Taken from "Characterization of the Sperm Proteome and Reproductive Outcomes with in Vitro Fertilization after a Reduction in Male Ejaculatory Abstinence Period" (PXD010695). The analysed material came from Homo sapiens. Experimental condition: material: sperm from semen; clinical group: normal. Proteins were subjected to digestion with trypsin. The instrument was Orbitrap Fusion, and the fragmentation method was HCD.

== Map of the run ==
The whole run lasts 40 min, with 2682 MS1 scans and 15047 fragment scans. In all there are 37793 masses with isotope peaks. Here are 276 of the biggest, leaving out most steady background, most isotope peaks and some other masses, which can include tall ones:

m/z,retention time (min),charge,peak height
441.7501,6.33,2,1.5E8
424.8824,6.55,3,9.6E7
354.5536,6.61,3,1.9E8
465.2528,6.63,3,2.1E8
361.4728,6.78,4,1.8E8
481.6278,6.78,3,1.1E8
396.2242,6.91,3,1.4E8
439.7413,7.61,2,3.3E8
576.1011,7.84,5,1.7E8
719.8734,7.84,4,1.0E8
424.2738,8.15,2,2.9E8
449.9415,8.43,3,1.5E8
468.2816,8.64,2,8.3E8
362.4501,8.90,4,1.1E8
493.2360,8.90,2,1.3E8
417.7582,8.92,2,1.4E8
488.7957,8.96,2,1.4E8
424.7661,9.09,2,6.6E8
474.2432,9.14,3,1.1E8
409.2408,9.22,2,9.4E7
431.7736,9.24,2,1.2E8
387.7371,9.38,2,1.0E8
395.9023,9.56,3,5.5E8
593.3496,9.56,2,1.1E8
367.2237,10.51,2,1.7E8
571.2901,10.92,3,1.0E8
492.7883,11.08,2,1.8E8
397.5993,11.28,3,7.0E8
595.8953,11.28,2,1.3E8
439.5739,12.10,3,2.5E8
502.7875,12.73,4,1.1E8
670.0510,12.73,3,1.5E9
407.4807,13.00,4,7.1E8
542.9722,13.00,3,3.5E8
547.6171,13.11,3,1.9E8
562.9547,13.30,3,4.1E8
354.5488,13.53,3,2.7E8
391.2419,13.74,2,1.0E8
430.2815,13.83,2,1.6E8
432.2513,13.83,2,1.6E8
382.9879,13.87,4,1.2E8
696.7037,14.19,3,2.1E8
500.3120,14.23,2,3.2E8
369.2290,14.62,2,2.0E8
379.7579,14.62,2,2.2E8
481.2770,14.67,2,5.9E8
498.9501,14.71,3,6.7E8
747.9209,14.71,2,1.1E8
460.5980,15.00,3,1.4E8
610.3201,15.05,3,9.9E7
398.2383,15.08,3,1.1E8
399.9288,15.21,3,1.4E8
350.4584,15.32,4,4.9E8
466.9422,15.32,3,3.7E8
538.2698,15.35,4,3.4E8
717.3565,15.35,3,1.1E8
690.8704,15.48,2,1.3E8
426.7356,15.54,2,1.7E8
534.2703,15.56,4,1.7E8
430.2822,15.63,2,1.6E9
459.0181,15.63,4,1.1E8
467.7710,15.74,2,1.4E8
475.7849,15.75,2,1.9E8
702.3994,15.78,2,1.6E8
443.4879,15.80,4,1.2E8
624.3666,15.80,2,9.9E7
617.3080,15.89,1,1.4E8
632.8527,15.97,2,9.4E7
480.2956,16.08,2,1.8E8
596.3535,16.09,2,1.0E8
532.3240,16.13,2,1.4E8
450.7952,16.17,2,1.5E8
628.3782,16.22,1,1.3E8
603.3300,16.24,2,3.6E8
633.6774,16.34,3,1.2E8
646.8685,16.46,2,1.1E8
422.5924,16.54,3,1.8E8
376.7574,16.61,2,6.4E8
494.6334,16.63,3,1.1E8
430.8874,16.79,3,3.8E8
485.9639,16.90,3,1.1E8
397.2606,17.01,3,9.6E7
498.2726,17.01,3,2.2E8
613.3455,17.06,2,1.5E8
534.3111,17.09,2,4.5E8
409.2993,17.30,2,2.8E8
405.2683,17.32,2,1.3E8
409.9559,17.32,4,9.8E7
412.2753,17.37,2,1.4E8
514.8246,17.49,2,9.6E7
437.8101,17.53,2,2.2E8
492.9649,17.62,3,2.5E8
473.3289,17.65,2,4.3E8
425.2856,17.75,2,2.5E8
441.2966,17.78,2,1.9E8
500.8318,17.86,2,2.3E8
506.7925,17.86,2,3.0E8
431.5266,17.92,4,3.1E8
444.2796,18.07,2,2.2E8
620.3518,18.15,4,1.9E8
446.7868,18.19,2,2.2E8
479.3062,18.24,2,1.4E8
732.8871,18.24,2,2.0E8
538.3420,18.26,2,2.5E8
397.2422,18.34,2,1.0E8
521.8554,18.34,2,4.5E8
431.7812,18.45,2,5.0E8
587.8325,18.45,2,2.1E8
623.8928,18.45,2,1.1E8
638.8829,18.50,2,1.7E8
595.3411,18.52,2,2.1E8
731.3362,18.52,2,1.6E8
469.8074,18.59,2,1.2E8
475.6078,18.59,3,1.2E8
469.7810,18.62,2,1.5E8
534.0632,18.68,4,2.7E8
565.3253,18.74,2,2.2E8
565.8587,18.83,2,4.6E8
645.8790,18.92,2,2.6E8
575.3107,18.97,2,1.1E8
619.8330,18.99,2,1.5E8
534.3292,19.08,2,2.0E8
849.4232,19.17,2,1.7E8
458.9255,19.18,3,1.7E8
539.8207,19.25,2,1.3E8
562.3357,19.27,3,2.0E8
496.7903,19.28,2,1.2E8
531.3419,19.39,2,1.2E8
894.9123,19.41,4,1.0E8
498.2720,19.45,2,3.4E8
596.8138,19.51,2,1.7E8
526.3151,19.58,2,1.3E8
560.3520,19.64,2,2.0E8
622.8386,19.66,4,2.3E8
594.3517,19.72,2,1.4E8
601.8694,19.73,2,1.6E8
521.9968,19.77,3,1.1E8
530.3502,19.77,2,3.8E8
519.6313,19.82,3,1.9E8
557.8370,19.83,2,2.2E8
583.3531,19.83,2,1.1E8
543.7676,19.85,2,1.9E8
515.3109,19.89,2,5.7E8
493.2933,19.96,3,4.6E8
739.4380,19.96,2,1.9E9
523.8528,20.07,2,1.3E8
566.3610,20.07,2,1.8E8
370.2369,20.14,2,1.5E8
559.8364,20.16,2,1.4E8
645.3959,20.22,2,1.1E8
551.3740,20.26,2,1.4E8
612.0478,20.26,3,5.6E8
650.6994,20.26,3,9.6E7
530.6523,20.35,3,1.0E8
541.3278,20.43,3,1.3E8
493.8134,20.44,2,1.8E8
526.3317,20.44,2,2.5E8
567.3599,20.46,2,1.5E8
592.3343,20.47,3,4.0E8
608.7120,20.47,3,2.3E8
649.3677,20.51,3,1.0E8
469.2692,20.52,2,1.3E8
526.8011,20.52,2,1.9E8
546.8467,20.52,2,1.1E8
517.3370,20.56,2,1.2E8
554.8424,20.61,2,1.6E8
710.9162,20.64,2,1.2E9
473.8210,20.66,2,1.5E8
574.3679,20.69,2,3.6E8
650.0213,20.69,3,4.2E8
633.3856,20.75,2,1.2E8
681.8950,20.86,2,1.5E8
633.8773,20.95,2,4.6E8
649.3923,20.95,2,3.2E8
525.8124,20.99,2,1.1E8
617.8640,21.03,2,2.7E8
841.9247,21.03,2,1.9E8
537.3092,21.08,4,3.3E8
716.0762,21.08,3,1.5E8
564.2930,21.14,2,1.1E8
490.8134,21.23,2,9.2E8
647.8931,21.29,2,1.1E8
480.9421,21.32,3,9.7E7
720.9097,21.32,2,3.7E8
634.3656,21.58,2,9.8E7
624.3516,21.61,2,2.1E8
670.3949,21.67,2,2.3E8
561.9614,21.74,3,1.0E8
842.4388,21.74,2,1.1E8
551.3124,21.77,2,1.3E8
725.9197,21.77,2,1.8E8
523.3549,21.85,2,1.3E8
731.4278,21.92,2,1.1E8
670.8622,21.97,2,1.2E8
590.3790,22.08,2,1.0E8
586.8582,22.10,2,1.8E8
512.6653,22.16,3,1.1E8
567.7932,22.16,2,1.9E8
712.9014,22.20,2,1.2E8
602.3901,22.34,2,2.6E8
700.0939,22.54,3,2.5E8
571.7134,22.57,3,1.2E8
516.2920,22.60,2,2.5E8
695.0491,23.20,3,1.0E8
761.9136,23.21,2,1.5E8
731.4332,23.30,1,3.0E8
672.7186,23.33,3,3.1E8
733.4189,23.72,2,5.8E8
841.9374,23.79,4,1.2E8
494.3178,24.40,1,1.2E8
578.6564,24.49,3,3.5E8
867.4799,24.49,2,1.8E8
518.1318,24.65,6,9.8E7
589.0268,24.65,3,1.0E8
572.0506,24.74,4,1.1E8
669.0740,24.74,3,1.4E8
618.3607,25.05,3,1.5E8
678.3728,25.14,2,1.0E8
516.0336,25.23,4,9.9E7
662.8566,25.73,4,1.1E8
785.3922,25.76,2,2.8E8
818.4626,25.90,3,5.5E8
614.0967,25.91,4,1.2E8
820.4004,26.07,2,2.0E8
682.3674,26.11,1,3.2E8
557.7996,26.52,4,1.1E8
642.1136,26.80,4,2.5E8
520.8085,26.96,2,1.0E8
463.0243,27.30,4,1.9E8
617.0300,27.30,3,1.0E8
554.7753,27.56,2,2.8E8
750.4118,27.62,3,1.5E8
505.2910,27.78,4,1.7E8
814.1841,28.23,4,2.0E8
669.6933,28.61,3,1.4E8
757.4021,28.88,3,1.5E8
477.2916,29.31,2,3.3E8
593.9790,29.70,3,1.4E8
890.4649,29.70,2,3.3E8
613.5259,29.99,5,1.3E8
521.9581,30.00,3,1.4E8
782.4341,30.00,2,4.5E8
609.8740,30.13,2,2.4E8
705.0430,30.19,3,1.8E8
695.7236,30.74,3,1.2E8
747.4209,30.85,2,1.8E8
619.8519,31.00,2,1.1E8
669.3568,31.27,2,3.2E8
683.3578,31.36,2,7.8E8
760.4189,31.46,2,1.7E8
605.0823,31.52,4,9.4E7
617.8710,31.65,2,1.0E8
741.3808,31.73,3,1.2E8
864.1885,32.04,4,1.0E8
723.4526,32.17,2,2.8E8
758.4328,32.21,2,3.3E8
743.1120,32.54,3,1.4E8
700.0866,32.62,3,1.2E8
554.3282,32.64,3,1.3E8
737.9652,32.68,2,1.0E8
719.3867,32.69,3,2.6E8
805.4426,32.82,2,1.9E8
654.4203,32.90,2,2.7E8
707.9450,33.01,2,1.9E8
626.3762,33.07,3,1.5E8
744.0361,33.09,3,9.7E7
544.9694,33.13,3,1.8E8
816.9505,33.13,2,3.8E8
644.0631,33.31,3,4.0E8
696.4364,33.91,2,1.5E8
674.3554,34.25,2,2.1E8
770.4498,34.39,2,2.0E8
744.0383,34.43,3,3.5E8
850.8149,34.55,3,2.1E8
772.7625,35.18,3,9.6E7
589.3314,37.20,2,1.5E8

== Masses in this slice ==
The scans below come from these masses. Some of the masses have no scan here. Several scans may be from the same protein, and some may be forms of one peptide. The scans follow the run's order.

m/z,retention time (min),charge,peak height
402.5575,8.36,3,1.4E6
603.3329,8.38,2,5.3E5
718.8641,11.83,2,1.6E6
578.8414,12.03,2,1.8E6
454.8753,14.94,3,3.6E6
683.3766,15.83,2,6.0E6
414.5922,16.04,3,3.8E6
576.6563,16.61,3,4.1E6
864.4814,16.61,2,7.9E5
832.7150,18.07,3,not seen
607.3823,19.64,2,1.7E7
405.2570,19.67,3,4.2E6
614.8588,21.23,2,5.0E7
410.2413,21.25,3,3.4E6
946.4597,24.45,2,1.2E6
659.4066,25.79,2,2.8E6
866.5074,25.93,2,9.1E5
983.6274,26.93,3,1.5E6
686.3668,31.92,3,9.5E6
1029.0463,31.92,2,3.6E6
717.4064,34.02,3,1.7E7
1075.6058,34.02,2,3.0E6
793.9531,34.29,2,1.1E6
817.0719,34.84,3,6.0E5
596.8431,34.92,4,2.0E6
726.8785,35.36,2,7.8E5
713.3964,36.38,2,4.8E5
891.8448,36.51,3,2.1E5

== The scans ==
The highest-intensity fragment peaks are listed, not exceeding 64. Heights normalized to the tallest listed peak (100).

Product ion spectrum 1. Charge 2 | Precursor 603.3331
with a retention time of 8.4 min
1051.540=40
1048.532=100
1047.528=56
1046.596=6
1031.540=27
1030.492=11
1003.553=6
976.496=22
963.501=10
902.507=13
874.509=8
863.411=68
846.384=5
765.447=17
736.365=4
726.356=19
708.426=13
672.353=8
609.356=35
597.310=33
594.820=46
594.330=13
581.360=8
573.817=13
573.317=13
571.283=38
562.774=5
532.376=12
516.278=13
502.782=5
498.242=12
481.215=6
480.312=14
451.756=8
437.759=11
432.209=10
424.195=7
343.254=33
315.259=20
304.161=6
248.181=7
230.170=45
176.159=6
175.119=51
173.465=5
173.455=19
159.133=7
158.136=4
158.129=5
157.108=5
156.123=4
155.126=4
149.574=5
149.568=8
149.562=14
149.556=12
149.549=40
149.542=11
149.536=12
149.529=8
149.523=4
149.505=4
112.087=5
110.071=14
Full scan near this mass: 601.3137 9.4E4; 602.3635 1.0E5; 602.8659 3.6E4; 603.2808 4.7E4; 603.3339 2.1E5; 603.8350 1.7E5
Matches:
1) (tmt)-LHEVGHER: 99%
Explained peaks: imm(H) = 110.071, imm(R-NH3) = 112.087, y1-H2O = 157.108, y1 = 175.119, intact tag = 230.170, y2 = 304.161, a1 = 315.259, b1 = 343.254, y3-NH3 = 424.195, y7(2+) = 432.209, b6(2+) = 451.756, b2 = 480.312, y4-NH3 = 481.215, y4 = 498.242, b7(2+) = 516.278, a3 = 581.360, parent-H2O(2+) = 594.330, parent-NH3(2+) = 594.820, y5 = 597.310, b3 = 609.356, b4 = 708.426, y6 = 726.356, b5 = 765.447, y7-NH3 = 846.384, y7 = 863.411, a6 = 874.509, b6 = 902.507, a7 = 1003.553, b7 = 1031.540

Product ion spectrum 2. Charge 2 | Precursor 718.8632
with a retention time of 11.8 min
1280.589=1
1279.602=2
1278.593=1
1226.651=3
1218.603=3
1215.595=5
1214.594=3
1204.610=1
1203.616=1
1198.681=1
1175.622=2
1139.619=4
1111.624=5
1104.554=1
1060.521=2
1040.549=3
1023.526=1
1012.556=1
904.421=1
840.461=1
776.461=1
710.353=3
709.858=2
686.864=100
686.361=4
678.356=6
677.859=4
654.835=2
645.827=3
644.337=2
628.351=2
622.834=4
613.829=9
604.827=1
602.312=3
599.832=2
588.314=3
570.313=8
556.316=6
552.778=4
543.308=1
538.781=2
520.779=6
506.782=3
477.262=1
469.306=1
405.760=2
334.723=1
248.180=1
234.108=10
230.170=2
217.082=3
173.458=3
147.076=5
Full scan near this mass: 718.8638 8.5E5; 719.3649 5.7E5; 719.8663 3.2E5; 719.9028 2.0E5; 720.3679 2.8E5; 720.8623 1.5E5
Matches:
1) (tmt)-M(ox)RPGVAC(cam)SVSQ: 99%
Explained peaks: y1 = 147.076, y2-NH3 = 217.082, intact tag = 230.170, y2 = 234.108, b2-CH4SO = 469.306, b8(2+) = 552.778, b9(2+) = 602.312, b10(2+) = 645.827, parent-CH4SO(2+) = 686.864, parent-H2O(2+) = 709.858, parent-NH3(2+) = 710.353, b6-NH3 = 840.461, y9 = 904.421, b8-CH4SO = 1040.549, y10 = 1060.521, b8 = 1104.554, b9-CH4SO = 1139.619, a9 = 1175.622, b9 = 1203.616, b9+i = 1204.610, b10-CH4SO = 1226.651

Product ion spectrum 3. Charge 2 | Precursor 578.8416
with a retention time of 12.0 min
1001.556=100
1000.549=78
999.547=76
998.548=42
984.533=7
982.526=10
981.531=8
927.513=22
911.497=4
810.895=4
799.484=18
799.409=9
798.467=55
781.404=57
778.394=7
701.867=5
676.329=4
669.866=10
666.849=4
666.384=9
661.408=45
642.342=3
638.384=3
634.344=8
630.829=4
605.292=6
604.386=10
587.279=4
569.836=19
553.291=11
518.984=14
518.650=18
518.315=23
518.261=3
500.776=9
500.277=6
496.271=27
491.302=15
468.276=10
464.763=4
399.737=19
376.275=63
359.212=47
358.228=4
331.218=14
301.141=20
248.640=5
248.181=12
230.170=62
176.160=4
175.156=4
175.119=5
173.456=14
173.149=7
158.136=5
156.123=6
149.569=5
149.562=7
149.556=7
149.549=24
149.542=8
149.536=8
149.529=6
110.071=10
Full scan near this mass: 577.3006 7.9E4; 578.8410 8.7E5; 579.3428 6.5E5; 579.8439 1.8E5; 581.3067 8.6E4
Matches: not identified

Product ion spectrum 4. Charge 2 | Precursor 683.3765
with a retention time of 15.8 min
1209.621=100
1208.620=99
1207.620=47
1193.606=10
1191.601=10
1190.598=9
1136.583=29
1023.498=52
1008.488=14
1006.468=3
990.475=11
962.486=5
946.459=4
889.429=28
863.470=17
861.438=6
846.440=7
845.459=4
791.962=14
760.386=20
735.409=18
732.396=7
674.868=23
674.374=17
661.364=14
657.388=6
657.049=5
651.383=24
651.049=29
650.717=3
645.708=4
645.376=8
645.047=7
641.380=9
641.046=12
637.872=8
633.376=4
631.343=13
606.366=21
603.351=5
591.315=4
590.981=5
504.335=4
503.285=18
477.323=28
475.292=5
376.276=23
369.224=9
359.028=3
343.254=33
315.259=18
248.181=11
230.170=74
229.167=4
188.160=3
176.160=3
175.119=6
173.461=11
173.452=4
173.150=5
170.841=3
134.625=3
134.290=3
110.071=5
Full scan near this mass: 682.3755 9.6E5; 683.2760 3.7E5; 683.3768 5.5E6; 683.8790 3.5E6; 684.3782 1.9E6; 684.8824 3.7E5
Matches:
1) (tmt)-LC(cam)QEETK(tmt): 99%
Explained peaks: intact tag = 230.170, a1 = 315.259, b1 = 343.254, y1 = 376.276, a2 = 475.292, y2 = 477.323, b2 = 503.285, a3 = 603.351, y3 = 606.366, b3 = 631.343, parent-H2O(2+) = 674.374, parent-NH3(2+) = 674.868, a4 = 732.396, y4 = 735.409, b4 = 760.386, y5-H2O = 845.459, y5-NH3 = 846.440, a5 = 861.438, y5 = 863.470, b5 = 889.429, a6 = 962.486, b6 = 990.475, y6-NH3 = 1006.468, y6 = 1023.498

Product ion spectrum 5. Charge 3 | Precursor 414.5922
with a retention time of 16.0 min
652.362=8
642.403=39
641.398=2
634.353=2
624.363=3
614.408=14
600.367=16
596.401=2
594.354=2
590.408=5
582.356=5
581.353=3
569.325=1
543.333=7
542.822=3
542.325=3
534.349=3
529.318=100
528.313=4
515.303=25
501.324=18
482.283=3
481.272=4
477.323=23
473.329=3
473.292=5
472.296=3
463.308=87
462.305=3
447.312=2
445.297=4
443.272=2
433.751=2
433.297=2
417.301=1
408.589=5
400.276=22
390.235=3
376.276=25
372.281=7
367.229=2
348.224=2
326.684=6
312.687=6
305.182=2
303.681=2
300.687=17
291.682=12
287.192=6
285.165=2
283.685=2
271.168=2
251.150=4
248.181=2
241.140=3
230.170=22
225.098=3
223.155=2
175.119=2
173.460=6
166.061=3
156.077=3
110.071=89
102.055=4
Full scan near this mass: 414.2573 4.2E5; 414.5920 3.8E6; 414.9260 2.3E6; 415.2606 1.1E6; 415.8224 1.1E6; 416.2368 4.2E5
Matches:
1) (tmt)-GLEIHSK(tmt): 99%
Explained peaks: imm(E) = 102.055, imm(H) = 110.071, y2-H2O(2+) = 223.155, int. HS = 225.098, intact tag = 230.170, int. IH = 251.150, b1 = 287.192, y3-H2O(2+) = 291.682, y3(2+) = 300.687, y4-H2O(2+) = 348.224, a2 = 372.281, y1 = 376.276, b5(2+) = 390.235, b2 = 400.276, parent-H2O(3+) = 408.589, b6(2+) = 433.751, y2-H2O = 445.297, y2 = 463.308, a3 = 501.324, b3 = 529.318, y3-H2O = 582.356, y3 = 600.367, a4 = 614.408, b4 = 642.403

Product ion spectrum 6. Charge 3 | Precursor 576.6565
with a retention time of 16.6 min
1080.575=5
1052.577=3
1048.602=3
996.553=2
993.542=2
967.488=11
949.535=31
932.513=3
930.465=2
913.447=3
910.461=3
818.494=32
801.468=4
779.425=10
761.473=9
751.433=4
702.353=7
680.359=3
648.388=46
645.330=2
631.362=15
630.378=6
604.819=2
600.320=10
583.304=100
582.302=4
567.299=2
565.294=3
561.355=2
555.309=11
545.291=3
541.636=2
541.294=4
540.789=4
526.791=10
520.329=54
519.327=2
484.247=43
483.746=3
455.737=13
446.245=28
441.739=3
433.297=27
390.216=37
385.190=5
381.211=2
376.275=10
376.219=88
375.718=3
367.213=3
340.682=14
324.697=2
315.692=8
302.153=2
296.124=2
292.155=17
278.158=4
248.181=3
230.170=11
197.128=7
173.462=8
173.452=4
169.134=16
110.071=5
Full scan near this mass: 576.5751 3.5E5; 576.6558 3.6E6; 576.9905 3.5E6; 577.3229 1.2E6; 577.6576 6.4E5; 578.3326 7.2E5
Matches:
1) (tmt)-TDHPVMGIQSGK(tmt): 99%
Explained peaks: imm(H) = 110.071, int. PV-CO = 169.134, int. PV = 197.128, intact tag = 230.170, b3(2+) = 292.155, int. MGI = 302.153, y4-H2O(2+) = 315.692, y4(2+) = 324.697, b4(2+) = 340.682, y1 = 376.275, b5-H2O(2+) = 381.211, int. PVMG = 385.190, b5(2+) = 390.216, y2 = 433.297, b2 = 446.245, b6(2+) = 455.737, b7(2+) = 484.247, y3 = 520.329, b8(2+) = 540.789, b8(2+)+i = 541.294, a3 = 555.309, b3-H2O = 565.294, b3 = 583.304, b9(2+) = 604.819, y4-H2O = 630.378, y4-NH3 = 631.362, y4 = 648.388, b4 = 680.359, a5 = 751.433, y5 = 761.473, b5 = 779.425, y6-NH3 = 801.468, y6 = 818.494, b6 = 910.461, y7-NH3 = 932.513, y7 = 949.535, b7 = 967.488, y8 = 1048.602, a8 = 1052.577, b8 = 1080.575

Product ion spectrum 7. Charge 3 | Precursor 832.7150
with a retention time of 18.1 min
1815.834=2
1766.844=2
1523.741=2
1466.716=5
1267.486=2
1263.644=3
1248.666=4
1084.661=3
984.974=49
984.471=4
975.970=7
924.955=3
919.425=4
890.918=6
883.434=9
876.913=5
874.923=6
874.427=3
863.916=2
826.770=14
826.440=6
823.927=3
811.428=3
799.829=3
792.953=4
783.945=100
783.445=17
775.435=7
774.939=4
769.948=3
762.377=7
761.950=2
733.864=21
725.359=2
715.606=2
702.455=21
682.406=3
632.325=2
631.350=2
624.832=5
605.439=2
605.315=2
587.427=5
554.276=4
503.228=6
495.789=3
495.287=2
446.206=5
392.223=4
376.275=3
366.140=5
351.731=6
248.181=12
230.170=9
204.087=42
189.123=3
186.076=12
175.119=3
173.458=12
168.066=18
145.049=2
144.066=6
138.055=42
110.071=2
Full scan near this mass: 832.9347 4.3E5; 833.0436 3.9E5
Matches: no reliable match

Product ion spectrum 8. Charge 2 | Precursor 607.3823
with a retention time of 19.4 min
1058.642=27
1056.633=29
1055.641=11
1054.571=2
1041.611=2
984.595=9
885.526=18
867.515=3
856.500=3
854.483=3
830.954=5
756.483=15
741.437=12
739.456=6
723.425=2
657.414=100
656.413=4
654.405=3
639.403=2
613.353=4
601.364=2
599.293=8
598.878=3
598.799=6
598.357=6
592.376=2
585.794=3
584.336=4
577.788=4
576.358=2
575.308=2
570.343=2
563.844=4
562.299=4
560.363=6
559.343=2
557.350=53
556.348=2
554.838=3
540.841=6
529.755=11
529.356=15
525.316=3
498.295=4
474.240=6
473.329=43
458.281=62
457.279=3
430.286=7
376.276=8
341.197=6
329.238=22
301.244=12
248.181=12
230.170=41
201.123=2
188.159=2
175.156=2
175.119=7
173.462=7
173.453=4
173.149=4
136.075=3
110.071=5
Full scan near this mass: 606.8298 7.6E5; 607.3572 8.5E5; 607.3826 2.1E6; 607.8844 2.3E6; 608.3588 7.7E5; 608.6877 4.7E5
Matches:
1) (tmt)-VEVPSPK(tmt): 99%
Explained peaks: intact tag = 230.170, a1 = 301.244, b1 = 329.238, y1 = 376.276, a2 = 430.286, b2 = 458.281, y2 = 473.329, a3 = 529.356, b3 = 557.350, y3 = 560.363, y4-H2O = 639.403, b4 = 654.405, y4 = 657.414, b5-H2O = 723.425, y5-NH3 = 739.456, b5 = 741.437, y5 = 756.483, y6-H2O = 867.515, y6 = 885.526

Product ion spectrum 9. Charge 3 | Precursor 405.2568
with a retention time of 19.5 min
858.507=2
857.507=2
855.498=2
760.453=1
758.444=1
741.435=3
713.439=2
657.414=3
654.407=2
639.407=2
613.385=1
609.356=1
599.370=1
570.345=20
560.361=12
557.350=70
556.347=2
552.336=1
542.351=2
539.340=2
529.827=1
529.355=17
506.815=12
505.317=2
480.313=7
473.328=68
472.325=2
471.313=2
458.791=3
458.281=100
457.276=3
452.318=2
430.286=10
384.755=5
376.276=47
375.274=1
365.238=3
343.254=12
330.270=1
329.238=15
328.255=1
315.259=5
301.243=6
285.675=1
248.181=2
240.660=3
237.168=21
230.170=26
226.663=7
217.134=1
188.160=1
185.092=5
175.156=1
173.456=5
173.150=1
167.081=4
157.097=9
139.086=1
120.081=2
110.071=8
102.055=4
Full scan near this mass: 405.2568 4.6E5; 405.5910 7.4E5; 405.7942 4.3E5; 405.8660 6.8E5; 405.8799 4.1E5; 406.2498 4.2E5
The same neutral mass as scan 8, at another charge and at about the same time. The peaks in common include scan 8's b2, b3, b4, b5, y1, y2, y3 and y4.
Matches:
1) (tmt)-VEVPSPK(tmt): 99%
Explained peaks: imm(E) = 102.055, int. PS-CO = 157.097, int. PS-H2O = 167.081, int. PS = 185.092, intact tag = 230.170, y2(2+) = 237.168, a1 = 301.243, b1 = 329.238, y1 = 376.276, a2 = 430.286, b2 = 458.281, y2 = 473.328, a3 = 529.355, b3-H2O = 539.340, y3-H2O = 542.351, b3 = 557.350, y3 = 560.361, y4-H2O = 639.407, b4 = 654.407, y4 = 657.414, a5 = 713.439, b5 = 741.435

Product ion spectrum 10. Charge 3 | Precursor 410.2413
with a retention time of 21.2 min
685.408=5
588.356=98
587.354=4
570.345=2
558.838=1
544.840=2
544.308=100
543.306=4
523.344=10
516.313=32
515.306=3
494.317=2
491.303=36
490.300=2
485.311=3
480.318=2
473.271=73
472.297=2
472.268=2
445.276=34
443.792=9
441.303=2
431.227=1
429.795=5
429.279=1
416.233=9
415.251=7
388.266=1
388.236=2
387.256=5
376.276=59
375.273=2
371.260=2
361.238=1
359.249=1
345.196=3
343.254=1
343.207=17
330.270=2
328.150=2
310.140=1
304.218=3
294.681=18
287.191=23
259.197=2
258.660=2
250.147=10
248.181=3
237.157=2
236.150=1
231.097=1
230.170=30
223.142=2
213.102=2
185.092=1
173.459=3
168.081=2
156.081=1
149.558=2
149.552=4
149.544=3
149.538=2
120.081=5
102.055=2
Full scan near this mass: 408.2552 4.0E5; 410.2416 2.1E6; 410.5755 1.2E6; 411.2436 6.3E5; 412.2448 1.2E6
Matches:
1) (tmt)-GWAPPDK(tmt): 99%
Explained peaks: intact tag = 230.170, a1 = 259.197, b1 = 287.191, y3(2+) = 294.681, int. PPD = 310.140, y4(2+) = 343.207, y1-NH3 = 359.249, y1 = 376.276, a2 = 445.276, b2 = 473.271, y2 = 491.303, a3 = 516.313, b3 = 544.308, y3-H2O = 570.345, y3 = 588.356, y4 = 685.408

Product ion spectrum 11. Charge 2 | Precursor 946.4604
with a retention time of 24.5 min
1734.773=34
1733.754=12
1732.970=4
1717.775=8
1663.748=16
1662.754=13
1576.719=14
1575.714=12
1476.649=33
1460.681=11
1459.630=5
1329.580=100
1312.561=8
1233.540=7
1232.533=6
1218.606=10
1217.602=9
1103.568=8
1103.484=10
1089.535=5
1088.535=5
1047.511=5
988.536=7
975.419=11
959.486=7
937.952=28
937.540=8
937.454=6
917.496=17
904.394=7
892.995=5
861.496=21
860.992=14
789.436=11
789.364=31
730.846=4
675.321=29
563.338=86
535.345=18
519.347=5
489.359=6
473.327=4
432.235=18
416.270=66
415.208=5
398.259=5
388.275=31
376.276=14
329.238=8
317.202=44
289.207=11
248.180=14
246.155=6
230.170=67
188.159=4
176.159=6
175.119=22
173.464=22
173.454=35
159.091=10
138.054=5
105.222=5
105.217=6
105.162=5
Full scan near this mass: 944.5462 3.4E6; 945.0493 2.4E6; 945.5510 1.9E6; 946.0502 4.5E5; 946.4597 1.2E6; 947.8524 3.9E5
Matches:
1) (tmt)-SVFPEQAN(deam)NNEWAR: 95%
Explained peaks: imm(W) = 159.091, y1 = 175.119, intact tag = 230.170, y2 = 246.155, a1 = 289.207, b1 = 317.202, a2 = 388.275, b2-H2O = 398.259, y3-NH3 = 415.208, b2 = 416.270, y3 = 432.235, a3 = 535.345, b3 = 563.338, y5 = 675.321, y6 = 789.364, b5 = 789.436, y7 = 904.394, b6 = 917.496, parent-H2O(2+) = 937.454, parent-NH3(2+) = 937.952, y8 = 975.419, b7 = 988.536, y9 = 1103.484, b8 = 1103.568, b9 = 1217.602, b9+i = 1218.606, y10 = 1232.533, y10+i = 1233.540, y11-NH3 = 1312.561, y11 = 1329.580, y12-NH3 = 1459.630, b11 = 1460.681, y12 = 1476.649, y13 = 1575.714, y13+i = 1576.719, b13 = 1717.775

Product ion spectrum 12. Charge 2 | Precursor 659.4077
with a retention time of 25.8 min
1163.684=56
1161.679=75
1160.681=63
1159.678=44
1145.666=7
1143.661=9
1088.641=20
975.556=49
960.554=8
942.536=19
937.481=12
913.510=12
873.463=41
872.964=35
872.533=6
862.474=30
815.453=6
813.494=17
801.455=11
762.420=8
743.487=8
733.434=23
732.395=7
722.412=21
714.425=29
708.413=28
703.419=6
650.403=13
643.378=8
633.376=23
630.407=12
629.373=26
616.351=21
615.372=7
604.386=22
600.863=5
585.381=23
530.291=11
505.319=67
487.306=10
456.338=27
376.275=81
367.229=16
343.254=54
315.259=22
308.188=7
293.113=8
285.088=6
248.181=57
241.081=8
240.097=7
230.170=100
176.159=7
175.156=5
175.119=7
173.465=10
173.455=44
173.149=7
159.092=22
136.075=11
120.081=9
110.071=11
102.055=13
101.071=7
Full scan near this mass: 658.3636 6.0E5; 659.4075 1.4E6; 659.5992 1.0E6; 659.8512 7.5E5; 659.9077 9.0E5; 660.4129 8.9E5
Matches:
1) (tmt)-LLEEVEK(tmt): 95%
Explained peaks: imm(E) = 102.055, intact tag = 230.170, a1 = 315.259, b1 = 343.254, y1 = 376.275, b2 = 456.338, y2-H2O = 487.306, y2 = 505.319, b3 = 585.381, y3 = 604.386, parent-H2O(2+) = 650.403, b4 = 714.425, y4 = 733.434, b5 = 813.494, y5 = 862.474, b6 = 942.536, y6 = 975.556

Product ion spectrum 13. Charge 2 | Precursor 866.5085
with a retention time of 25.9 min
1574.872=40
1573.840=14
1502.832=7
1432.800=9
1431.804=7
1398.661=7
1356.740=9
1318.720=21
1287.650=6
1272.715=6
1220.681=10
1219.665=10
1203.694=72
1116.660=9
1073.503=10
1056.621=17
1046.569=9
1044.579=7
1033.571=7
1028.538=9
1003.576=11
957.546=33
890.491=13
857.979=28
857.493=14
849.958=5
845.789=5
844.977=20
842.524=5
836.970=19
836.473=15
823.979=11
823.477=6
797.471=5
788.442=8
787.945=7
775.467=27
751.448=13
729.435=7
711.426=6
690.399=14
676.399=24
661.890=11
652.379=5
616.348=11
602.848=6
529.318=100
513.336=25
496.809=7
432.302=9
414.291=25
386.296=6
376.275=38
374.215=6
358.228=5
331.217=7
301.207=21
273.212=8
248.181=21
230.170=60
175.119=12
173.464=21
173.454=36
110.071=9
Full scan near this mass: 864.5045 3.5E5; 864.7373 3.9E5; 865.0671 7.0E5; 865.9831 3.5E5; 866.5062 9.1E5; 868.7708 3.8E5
Matches:
1) (tmt)-ALN(deam)SIIDVYHK(tmt): 99%
Explained peaks: imm(H) = 110.071, intact tag = 230.170, a1 = 273.212, b1 = 301.207, y1 = 376.275, a2 = 386.296, b2 = 414.291, y2 = 513.336, b3 = 529.318, b4 = 616.348, y3 = 676.399, b5-H2O = 711.426, b5 = 729.435, y4 = 775.467, b6 = 842.524, parent-H2O(2+) = 857.493, y5 = 890.491, b7 = 957.546, y6 = 1003.576, b8 = 1056.621, y7 = 1116.660, y8 = 1203.694, y9 = 1318.720, b10 = 1356.740, y10 = 1431.804, y10+i = 1432.800

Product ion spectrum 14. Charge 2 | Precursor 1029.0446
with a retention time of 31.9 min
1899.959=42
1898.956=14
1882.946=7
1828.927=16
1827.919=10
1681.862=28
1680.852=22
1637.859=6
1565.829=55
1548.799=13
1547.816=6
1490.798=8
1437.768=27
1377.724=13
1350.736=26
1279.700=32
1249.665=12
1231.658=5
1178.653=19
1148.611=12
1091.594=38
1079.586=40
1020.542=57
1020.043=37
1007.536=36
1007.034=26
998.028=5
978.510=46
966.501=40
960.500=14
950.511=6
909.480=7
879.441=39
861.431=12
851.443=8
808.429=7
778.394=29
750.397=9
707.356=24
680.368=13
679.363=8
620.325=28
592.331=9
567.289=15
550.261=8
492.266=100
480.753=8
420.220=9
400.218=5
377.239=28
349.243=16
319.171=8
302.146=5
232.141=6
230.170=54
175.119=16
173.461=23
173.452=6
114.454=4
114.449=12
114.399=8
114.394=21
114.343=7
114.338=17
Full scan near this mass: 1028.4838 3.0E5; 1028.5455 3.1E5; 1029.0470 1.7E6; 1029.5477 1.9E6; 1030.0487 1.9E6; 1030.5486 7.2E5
Matches:
1) (tmt)-FDQSATVLGTQIFTSGR: 99%
Explained peaks: y1 = 175.119, intact tag = 230.170, y2 = 232.141, y3-NH3 = 302.146, y3 = 319.171, a1 = 349.243, b1 = 377.239, int. LGTQ = 400.218, y4 = 420.220, b2 = 492.266, y5-NH3 = 550.261, y5 = 567.289, a3 = 592.331, b3 = 620.325, a4 = 679.363, y6 = 680.368, b4 = 707.356, a5 = 750.397, b5 = 778.394, y7 = 808.429, a6 = 851.443, b6-H2O = 861.431, b6 = 879.441, y8 = 909.480, a7 = 950.511, b7-H2O = 960.500, y9 = 966.501, b7 = 978.510, parent-H2O(2+) = 1020.043, parent-NH3(2+) = 1020.542, y10 = 1079.586, b8 = 1091.594, b9 = 1148.611, y11 = 1178.653, b10-H2O = 1231.658, b10 = 1249.665, y12 = 1279.700, y13 = 1350.736, b11 = 1377.724, y14 = 1437.768, b12 = 1490.798, y15-H2O = 1547.816, y15-NH3 = 1548.799, y15 = 1565.829, y16 = 1680.852, y16+i = 1681.862

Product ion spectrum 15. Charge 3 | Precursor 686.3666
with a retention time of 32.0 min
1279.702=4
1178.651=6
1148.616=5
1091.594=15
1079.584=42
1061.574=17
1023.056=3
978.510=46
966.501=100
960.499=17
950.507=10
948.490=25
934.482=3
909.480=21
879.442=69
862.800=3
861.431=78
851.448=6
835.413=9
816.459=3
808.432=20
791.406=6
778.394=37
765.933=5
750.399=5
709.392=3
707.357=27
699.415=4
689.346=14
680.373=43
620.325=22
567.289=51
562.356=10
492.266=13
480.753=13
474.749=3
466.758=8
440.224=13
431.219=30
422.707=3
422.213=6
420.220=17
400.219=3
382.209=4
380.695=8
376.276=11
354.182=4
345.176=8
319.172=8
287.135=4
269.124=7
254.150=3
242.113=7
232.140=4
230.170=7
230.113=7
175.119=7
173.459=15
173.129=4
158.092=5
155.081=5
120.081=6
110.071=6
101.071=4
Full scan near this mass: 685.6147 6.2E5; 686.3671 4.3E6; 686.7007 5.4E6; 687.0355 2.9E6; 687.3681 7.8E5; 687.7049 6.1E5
The same neutral mass as scan 14, in a different charge state and at about the same time. The peaks in common include scan 14's y5, y6, y7, y8, y9, y10, y11 and y12.
Matches:
1) (tmt)-FDQSATVLGTQIFTSGR: 99%
Explained peaks: imm(Q) = 101.071, imm(F) = 120.081, y1-NH3 = 158.092, y1 = 175.119, int. TQ = 230.113, intact tag = 230.170, y2 = 232.140, int. QSA-H2O = 269.124, int. QSA = 287.135, y3 = 319.172, int. LGTQ = 400.219, y4 = 420.220, y9-H2O(2+) = 474.749, b2 = 492.266, y5 = 567.289, b3 = 620.325, y6 = 680.373, b4-H2O = 689.346, b4 = 707.357, a5 = 750.399, b5 = 778.394, y7-NH3 = 791.406, y7 = 808.432, a6 = 851.448, b6-H2O = 861.431, b6 = 879.442, y8 = 909.480, y9-H2O = 948.490, b7-H2O = 960.499, y9 = 966.501, b7 = 978.510, y10-H2O = 1061.574, y10 = 1079.584, b8 = 1091.594, b9 = 1148.616, y11 = 1178.651, y12 = 1279.702

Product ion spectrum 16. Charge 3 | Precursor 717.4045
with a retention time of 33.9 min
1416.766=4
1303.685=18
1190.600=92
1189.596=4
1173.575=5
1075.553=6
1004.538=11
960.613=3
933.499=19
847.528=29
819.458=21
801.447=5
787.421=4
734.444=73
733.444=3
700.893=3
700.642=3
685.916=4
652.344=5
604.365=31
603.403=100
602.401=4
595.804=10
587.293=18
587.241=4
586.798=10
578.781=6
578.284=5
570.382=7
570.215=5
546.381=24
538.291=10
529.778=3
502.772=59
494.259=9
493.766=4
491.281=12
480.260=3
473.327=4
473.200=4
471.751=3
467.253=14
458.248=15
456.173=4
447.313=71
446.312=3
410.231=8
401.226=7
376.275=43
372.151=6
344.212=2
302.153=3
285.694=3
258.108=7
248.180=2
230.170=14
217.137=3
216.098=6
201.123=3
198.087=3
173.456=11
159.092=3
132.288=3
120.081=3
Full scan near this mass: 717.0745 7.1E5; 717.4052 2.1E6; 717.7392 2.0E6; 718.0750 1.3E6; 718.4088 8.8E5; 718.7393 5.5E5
Matches:
1) (tmt)-NFINTNAADIIMGVAK(tmt): 99%
Explained peaks: imm(F) = 120.081, int. NT-H2O = 198.087, int. NT = 216.098, intact tag = 230.170, int. AAD = 258.108, int. IMG = 302.153, b1 = 344.212, int. NAAD = 372.151, y1 = 376.275, y2 = 447.313, b2 = 491.281, y3 = 546.381, y4 = 603.403, b3 = 604.365, y5 = 734.444, b5-H2O = 801.447, b5 = 819.458, y6 = 847.528, b6 = 933.499, y7 = 960.613, b7 = 1004.538, b9-NH3 = 1173.575, b9 = 1190.600, b10 = 1303.685, b11 = 1416.766

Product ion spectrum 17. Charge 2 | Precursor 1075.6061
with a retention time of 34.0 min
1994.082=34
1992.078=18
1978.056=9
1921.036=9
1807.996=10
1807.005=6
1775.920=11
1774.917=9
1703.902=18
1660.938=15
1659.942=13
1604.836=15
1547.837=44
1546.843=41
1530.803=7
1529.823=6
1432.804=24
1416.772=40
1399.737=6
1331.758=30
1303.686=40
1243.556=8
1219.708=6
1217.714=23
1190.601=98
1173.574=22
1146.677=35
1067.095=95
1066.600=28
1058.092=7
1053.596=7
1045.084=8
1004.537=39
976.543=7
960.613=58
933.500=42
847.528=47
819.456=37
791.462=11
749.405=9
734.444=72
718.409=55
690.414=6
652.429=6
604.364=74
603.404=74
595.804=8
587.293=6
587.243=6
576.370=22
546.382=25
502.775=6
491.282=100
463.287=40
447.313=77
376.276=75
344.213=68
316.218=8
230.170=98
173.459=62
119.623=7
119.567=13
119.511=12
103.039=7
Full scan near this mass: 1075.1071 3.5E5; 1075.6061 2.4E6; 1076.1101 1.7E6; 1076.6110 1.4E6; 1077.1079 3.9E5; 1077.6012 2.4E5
Same neutral mass as scan 16, in a different charge state and at about the same time. The peaks in common include scan 16's b11, y1, y2, y3, y4, y5, y6 and y7.
Matches:
1) (tmt)-NFINTNAADIIMGVAK(tmt): 99%
Explained peaks: intact tag = 230.170, a1 = 316.218, b1 = 344.213, y1 = 376.276, y2 = 447.313, a2 = 463.287, b2 = 491.282, y3 = 546.382, a3 = 576.370, y4 = 603.404, b3 = 604.364, a4 = 690.414, b4 = 718.409, y5 = 734.444, a5 = 791.462, b5 = 819.456, y6 = 847.528, b6 = 933.500, y7 = 960.613, a7 = 976.543, b7 = 1004.537, parent-H2O(2+) = 1066.600, parent-NH3(2+) = 1067.095, y9 = 1146.677, b9-NH3 = 1173.574, b9 = 1190.601, y10 = 1217.714, b10 = 1303.686, y11 = 1331.758, b11-NH3 = 1399.737, b11 = 1416.772, y12 = 1432.804, y13 = 1546.843, y13+i = 1547.837, b13 = 1604.836, y14 = 1659.942, y14+i = 1660.938, b14 = 1703.902, y15 = 1807.005, y15+i = 1807.996

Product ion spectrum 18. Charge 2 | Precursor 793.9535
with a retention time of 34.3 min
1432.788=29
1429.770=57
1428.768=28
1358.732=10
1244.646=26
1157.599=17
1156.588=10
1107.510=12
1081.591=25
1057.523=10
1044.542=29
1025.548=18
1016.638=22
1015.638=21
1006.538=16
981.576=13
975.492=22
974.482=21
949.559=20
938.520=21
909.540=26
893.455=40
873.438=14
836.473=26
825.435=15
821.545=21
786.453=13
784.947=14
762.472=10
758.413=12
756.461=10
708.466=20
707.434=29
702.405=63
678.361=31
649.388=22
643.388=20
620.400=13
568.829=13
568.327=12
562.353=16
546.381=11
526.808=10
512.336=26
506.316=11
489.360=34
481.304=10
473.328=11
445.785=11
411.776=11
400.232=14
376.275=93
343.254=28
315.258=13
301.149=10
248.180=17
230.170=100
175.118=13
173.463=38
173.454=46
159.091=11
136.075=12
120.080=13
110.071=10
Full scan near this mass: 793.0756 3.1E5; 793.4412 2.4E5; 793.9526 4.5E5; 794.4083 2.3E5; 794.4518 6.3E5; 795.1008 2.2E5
Matches:
1) (tmt)-LYGDFLSWK(tmt): 99%
Explained peaks: imm(F) = 120.080, imm(Y) = 136.075, imm(W) = 159.091, intact tag = 230.170, a1 = 315.258, b1 = 343.254, y1 = 376.275, b2 = 506.316, y2 = 562.353, y3 = 649.388, b4 = 678.361, y4 = 762.472, parent-H2O(2+) = 784.947, b5 = 825.435, y5 = 909.540, b6 = 938.520, b7 = 1025.548, y7 = 1081.591, y8 = 1244.646

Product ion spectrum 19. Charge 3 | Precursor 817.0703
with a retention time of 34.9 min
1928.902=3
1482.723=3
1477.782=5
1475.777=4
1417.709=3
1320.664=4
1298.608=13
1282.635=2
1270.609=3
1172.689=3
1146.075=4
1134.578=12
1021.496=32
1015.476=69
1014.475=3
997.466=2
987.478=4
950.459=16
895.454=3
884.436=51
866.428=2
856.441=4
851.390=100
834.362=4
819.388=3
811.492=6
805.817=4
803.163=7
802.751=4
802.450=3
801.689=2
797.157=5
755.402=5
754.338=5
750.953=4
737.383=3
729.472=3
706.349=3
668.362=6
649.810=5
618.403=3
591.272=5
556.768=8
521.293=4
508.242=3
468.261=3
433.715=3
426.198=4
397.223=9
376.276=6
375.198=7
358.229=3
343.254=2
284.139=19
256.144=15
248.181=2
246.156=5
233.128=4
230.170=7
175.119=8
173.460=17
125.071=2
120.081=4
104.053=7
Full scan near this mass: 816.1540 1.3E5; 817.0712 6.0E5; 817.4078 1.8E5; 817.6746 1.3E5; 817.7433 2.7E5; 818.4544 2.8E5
Matches:
1) (tmt)-QYFSEMPW(ox)LAVPYTDEAR via the M+1 peak: 75%
2) (tmt)-QYFSEMP(ox)WLAVPYTDEAR via the M+1 peak: 15%
The fragments leave the site open.
Explained peaks (best match): imm(M) = 104.053, imm(F) = 120.081, y1 = 175.119, intact tag = 230.170, y2 = 246.156, b1 = 358.229, y3 = 375.198, y7(2+) = 426.198, b2 = 521.293, y5 = 591.272, b3 = 668.362, b4-H2O = 737.383, y6 = 754.338, y7-NH3 = 834.362, y7 = 851.390, a5 = 856.441, b5-H2O = 866.428, b5 = 884.436, y8 = 950.459, a6 = 987.478, b6-H2O = 997.466, b6 = 1015.476, y9 = 1021.496, y10 = 1134.578

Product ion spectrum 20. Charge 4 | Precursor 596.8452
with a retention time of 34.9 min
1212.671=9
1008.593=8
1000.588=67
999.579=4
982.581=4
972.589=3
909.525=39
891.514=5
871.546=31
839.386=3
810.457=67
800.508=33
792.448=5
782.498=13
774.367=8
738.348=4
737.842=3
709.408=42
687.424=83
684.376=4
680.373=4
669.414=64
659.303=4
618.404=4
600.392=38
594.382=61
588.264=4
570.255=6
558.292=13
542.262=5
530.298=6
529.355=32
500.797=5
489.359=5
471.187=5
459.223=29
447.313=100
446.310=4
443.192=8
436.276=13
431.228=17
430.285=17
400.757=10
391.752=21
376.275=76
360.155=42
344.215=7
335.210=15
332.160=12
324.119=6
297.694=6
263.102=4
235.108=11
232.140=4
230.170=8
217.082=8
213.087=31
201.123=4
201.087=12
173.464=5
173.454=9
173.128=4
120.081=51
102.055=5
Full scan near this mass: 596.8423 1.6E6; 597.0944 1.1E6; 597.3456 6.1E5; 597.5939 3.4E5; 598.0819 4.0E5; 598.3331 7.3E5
Matches:
1) (tmt)-SLTRIAVNQHMREEIK(tmt) via the M+1 peak: 40%
2) (tmt)-SLTRIAVN(deam)QHMREEIK(tmt): 20%
3) (tmt)-SLTRIAVNQ(deam)HMREEIK(tmt): 5%
The 1 Da shift has two readings: isotope or deamidation.
Explained peaks (best match): imm(E) = 102.055, b4-H2O(2+) = 335.210, b4(2+) = 344.215, y1 = 376.275, b5-H2O(2+) = 391.752, b5(2+) = 400.757, b2 = 430.285, b6(2+) = 436.276, y2 = 489.359, y3-H2O = 600.392, y3 = 618.404, b4-H2O = 669.414, b4 = 687.424, b5-H2O = 782.498, b5 = 800.508, b12-NH3(2+) = 810.457, b6 = 871.546

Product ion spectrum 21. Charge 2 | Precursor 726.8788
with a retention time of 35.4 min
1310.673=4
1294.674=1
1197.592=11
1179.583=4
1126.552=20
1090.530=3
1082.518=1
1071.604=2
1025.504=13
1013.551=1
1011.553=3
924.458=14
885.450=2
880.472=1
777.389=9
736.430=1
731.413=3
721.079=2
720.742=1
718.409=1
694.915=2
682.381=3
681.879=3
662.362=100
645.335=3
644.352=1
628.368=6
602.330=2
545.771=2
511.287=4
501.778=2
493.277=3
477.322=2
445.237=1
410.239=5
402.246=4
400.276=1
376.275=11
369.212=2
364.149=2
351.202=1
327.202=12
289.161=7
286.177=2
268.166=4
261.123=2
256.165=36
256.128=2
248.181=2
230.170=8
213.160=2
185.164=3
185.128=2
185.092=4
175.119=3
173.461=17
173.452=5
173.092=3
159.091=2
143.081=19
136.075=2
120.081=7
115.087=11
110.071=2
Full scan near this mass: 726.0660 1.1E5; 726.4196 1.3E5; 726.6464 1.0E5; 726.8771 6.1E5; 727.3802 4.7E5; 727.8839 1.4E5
Matches: no peptide assigned

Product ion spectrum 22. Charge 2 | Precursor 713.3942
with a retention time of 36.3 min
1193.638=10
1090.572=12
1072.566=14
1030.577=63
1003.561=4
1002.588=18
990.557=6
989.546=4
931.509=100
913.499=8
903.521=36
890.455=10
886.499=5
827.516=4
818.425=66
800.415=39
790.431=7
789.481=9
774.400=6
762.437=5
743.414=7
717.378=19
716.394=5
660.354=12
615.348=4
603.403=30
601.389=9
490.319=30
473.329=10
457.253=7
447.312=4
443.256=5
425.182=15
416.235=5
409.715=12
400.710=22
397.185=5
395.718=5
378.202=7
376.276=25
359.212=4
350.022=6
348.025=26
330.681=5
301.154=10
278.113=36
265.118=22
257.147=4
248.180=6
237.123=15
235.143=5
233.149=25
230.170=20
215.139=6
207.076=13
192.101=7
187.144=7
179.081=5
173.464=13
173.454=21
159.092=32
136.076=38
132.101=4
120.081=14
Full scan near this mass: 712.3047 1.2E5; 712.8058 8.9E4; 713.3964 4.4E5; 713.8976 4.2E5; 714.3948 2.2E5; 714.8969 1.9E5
Matches:
1) (tmt)-EGPFGTLVYTI: 99%
Explained peaks: imm(F) = 120.081, y1 = 132.101, imm(Y) = 136.076, y2-H2O = 215.139, intact tag = 230.170, y2 = 233.149, int. YT-CO = 237.123, int. YT = 265.118, b1 = 359.212, y3-H2O = 378.202, b2 = 416.235, int. PFGTLV = 615.348, b4 = 660.354, b5 = 717.378, a6 = 790.431, b6-H2O = 800.415, b6 = 818.425, y8 = 913.499, b7 = 931.509, a8 = 1002.588, b8 = 1030.577, b9 = 1193.638

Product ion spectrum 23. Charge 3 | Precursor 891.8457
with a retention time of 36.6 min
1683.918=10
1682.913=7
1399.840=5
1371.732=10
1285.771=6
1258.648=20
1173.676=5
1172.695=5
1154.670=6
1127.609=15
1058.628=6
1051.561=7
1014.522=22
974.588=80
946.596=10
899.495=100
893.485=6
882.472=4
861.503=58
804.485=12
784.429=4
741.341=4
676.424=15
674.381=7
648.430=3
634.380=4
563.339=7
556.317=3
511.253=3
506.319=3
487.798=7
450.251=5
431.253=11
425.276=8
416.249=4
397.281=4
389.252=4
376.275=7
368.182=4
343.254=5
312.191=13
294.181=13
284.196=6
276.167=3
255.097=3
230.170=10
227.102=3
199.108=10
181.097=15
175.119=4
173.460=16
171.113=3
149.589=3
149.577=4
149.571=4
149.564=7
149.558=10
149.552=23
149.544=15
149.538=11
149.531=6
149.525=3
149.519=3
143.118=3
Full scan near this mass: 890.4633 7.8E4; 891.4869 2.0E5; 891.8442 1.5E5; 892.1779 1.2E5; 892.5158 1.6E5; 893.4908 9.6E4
Matches:
1) (tmt)-LYGIQGIPTLIM(ox)LDPQGEVITR via the M+1 peak: 90%
Explained peaks: int. GI-CO = 143.118, int. GI = 171.113, y1 = 175.119, int. PT-H2O = 181.097, int. PT = 199.108, intact tag = 230.170, y2 = 276.167, int. IPT-H2O = 294.181, int. IPT = 312.191, b1 = 343.254, y3 = 389.252, int. IPTL = 425.276, y8(2+) = 450.251, b2 = 506.319, int. PQGEV = 511.253, b3 = 563.339, a4 = 648.430, y6 = 674.381, b4 = 676.424, y7-H2O = 784.429, b5 = 804.485, b6 = 861.503, y8-NH3 = 882.472, y8 = 899.495, a7 = 946.596, b7 = 974.588, y9 = 1014.522, y10 = 1127.609, b9-H2O = 1154.670, b9 = 1172.695, b10 = 1285.771

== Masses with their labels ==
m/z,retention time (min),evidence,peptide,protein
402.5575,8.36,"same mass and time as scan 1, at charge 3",(tmt)-LHEVGHER,PPFIA1
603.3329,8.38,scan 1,(tmt)-LHEVGHER,PPFIA1
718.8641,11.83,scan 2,(tmt)-M(ox)RPGVAC(cam)SVSQ,RPL9
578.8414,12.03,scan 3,unknown,-
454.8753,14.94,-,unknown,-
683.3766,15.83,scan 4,(tmt)-LC(cam)QEETK(tmt),TRIML1
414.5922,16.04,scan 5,(tmt)-GLEIHSK(tmt),TRAPPC9
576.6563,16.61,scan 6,(tmt)-TDHPVMGIQSGK(tmt),ENKUR
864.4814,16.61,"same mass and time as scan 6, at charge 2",(tmt)-TDHPVMGIQSGK(tmt),ENKUR
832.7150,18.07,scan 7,unknown,-
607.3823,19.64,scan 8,(tmt)-VEVPSPK(tmt),ENKUR
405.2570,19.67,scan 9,(tmt)-VEVPSPK(tmt),ENKUR
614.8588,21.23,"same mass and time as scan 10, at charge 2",(tmt)-GWAPPDK(tmt),TIMP3
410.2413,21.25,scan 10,(tmt)-GWAPPDK(tmt),TIMP3
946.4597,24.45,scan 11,(tmt)-SVFPEQAN(deam)NNEWAR,PSMD3
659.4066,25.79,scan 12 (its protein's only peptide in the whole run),(tmt)-LLEEVEK(tmt),GOLGA6L4 (or a close relative) (rests on one peptide)
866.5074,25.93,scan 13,(tmt)-ALN(deam)SIIDVYHK(tmt),S100A8
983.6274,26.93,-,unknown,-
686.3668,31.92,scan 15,(tmt)-FDQSATVLGTQIFTSGR,TRIML1
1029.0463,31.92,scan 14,(tmt)-FDQSATVLGTQIFTSGR,TRIML1
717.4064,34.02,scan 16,(tmt)-NFINTNAADIIMGVAK(tmt),ENKUR
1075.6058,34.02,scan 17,(tmt)-NFINTNAADIIMGVAK(tmt),ENKUR
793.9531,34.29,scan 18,(tmt)-LYGDFLSWK(tmt),TRAPPC9
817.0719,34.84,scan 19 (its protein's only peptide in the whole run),(tmt)-QYFSEMPW(ox)LAVPYTDEAR via the M+1 peak (site uncertain),NXN (rests on one peptide)
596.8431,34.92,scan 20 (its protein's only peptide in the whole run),(tmt)-SLTRIAVNQHMREEIK(tmt) via the M+1 peak (only a guess),"UGGT2, if the peptide is right (rests on one peptide)"
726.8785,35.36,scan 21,unknown,-
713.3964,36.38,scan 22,(tmt)-EGPFGTLVYTI,TIMP3
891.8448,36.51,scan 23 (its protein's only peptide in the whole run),(tmt)-LYGIQGIPTLIM(ox)LDPQGEVITR via the M+1 peak,NXN (rests on one peptide)

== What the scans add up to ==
- Scans 4, 14 and 15: 2 peptides of Probable E3 ubiquitin-protein ligase TRIML1 (TRIML1, Q8N9V2). These scans cover residues 166-172 and 324-340 of its 468 residues.
- Scans 5 and 18: 2 peptides of Trafficking protein particle complex subunit 9 (TRAPPC9, Q96Q05). These scans cover residues 762-770 and 975-981 of its 1148 residues.
- Scans 6, 8, 9, 16 and 17: 3 peptides of Enkurin (ENKUR, Q8TC29). These scans cover residues 54-60 and 92-119 of its 256 residues.
- Scans 10 and 22: 2 peptides of Metalloproteinase inhibitor 3 (TIMP3, P35625). These scans cover residues 54-64 and 197-203 of its 211 residues.
- Scans 19 and 23: 2 peptides of Nucleoredoxin (NXN, Q6DKJ4). These scans cover residues 245-262 and 269-290 of its 435 residues.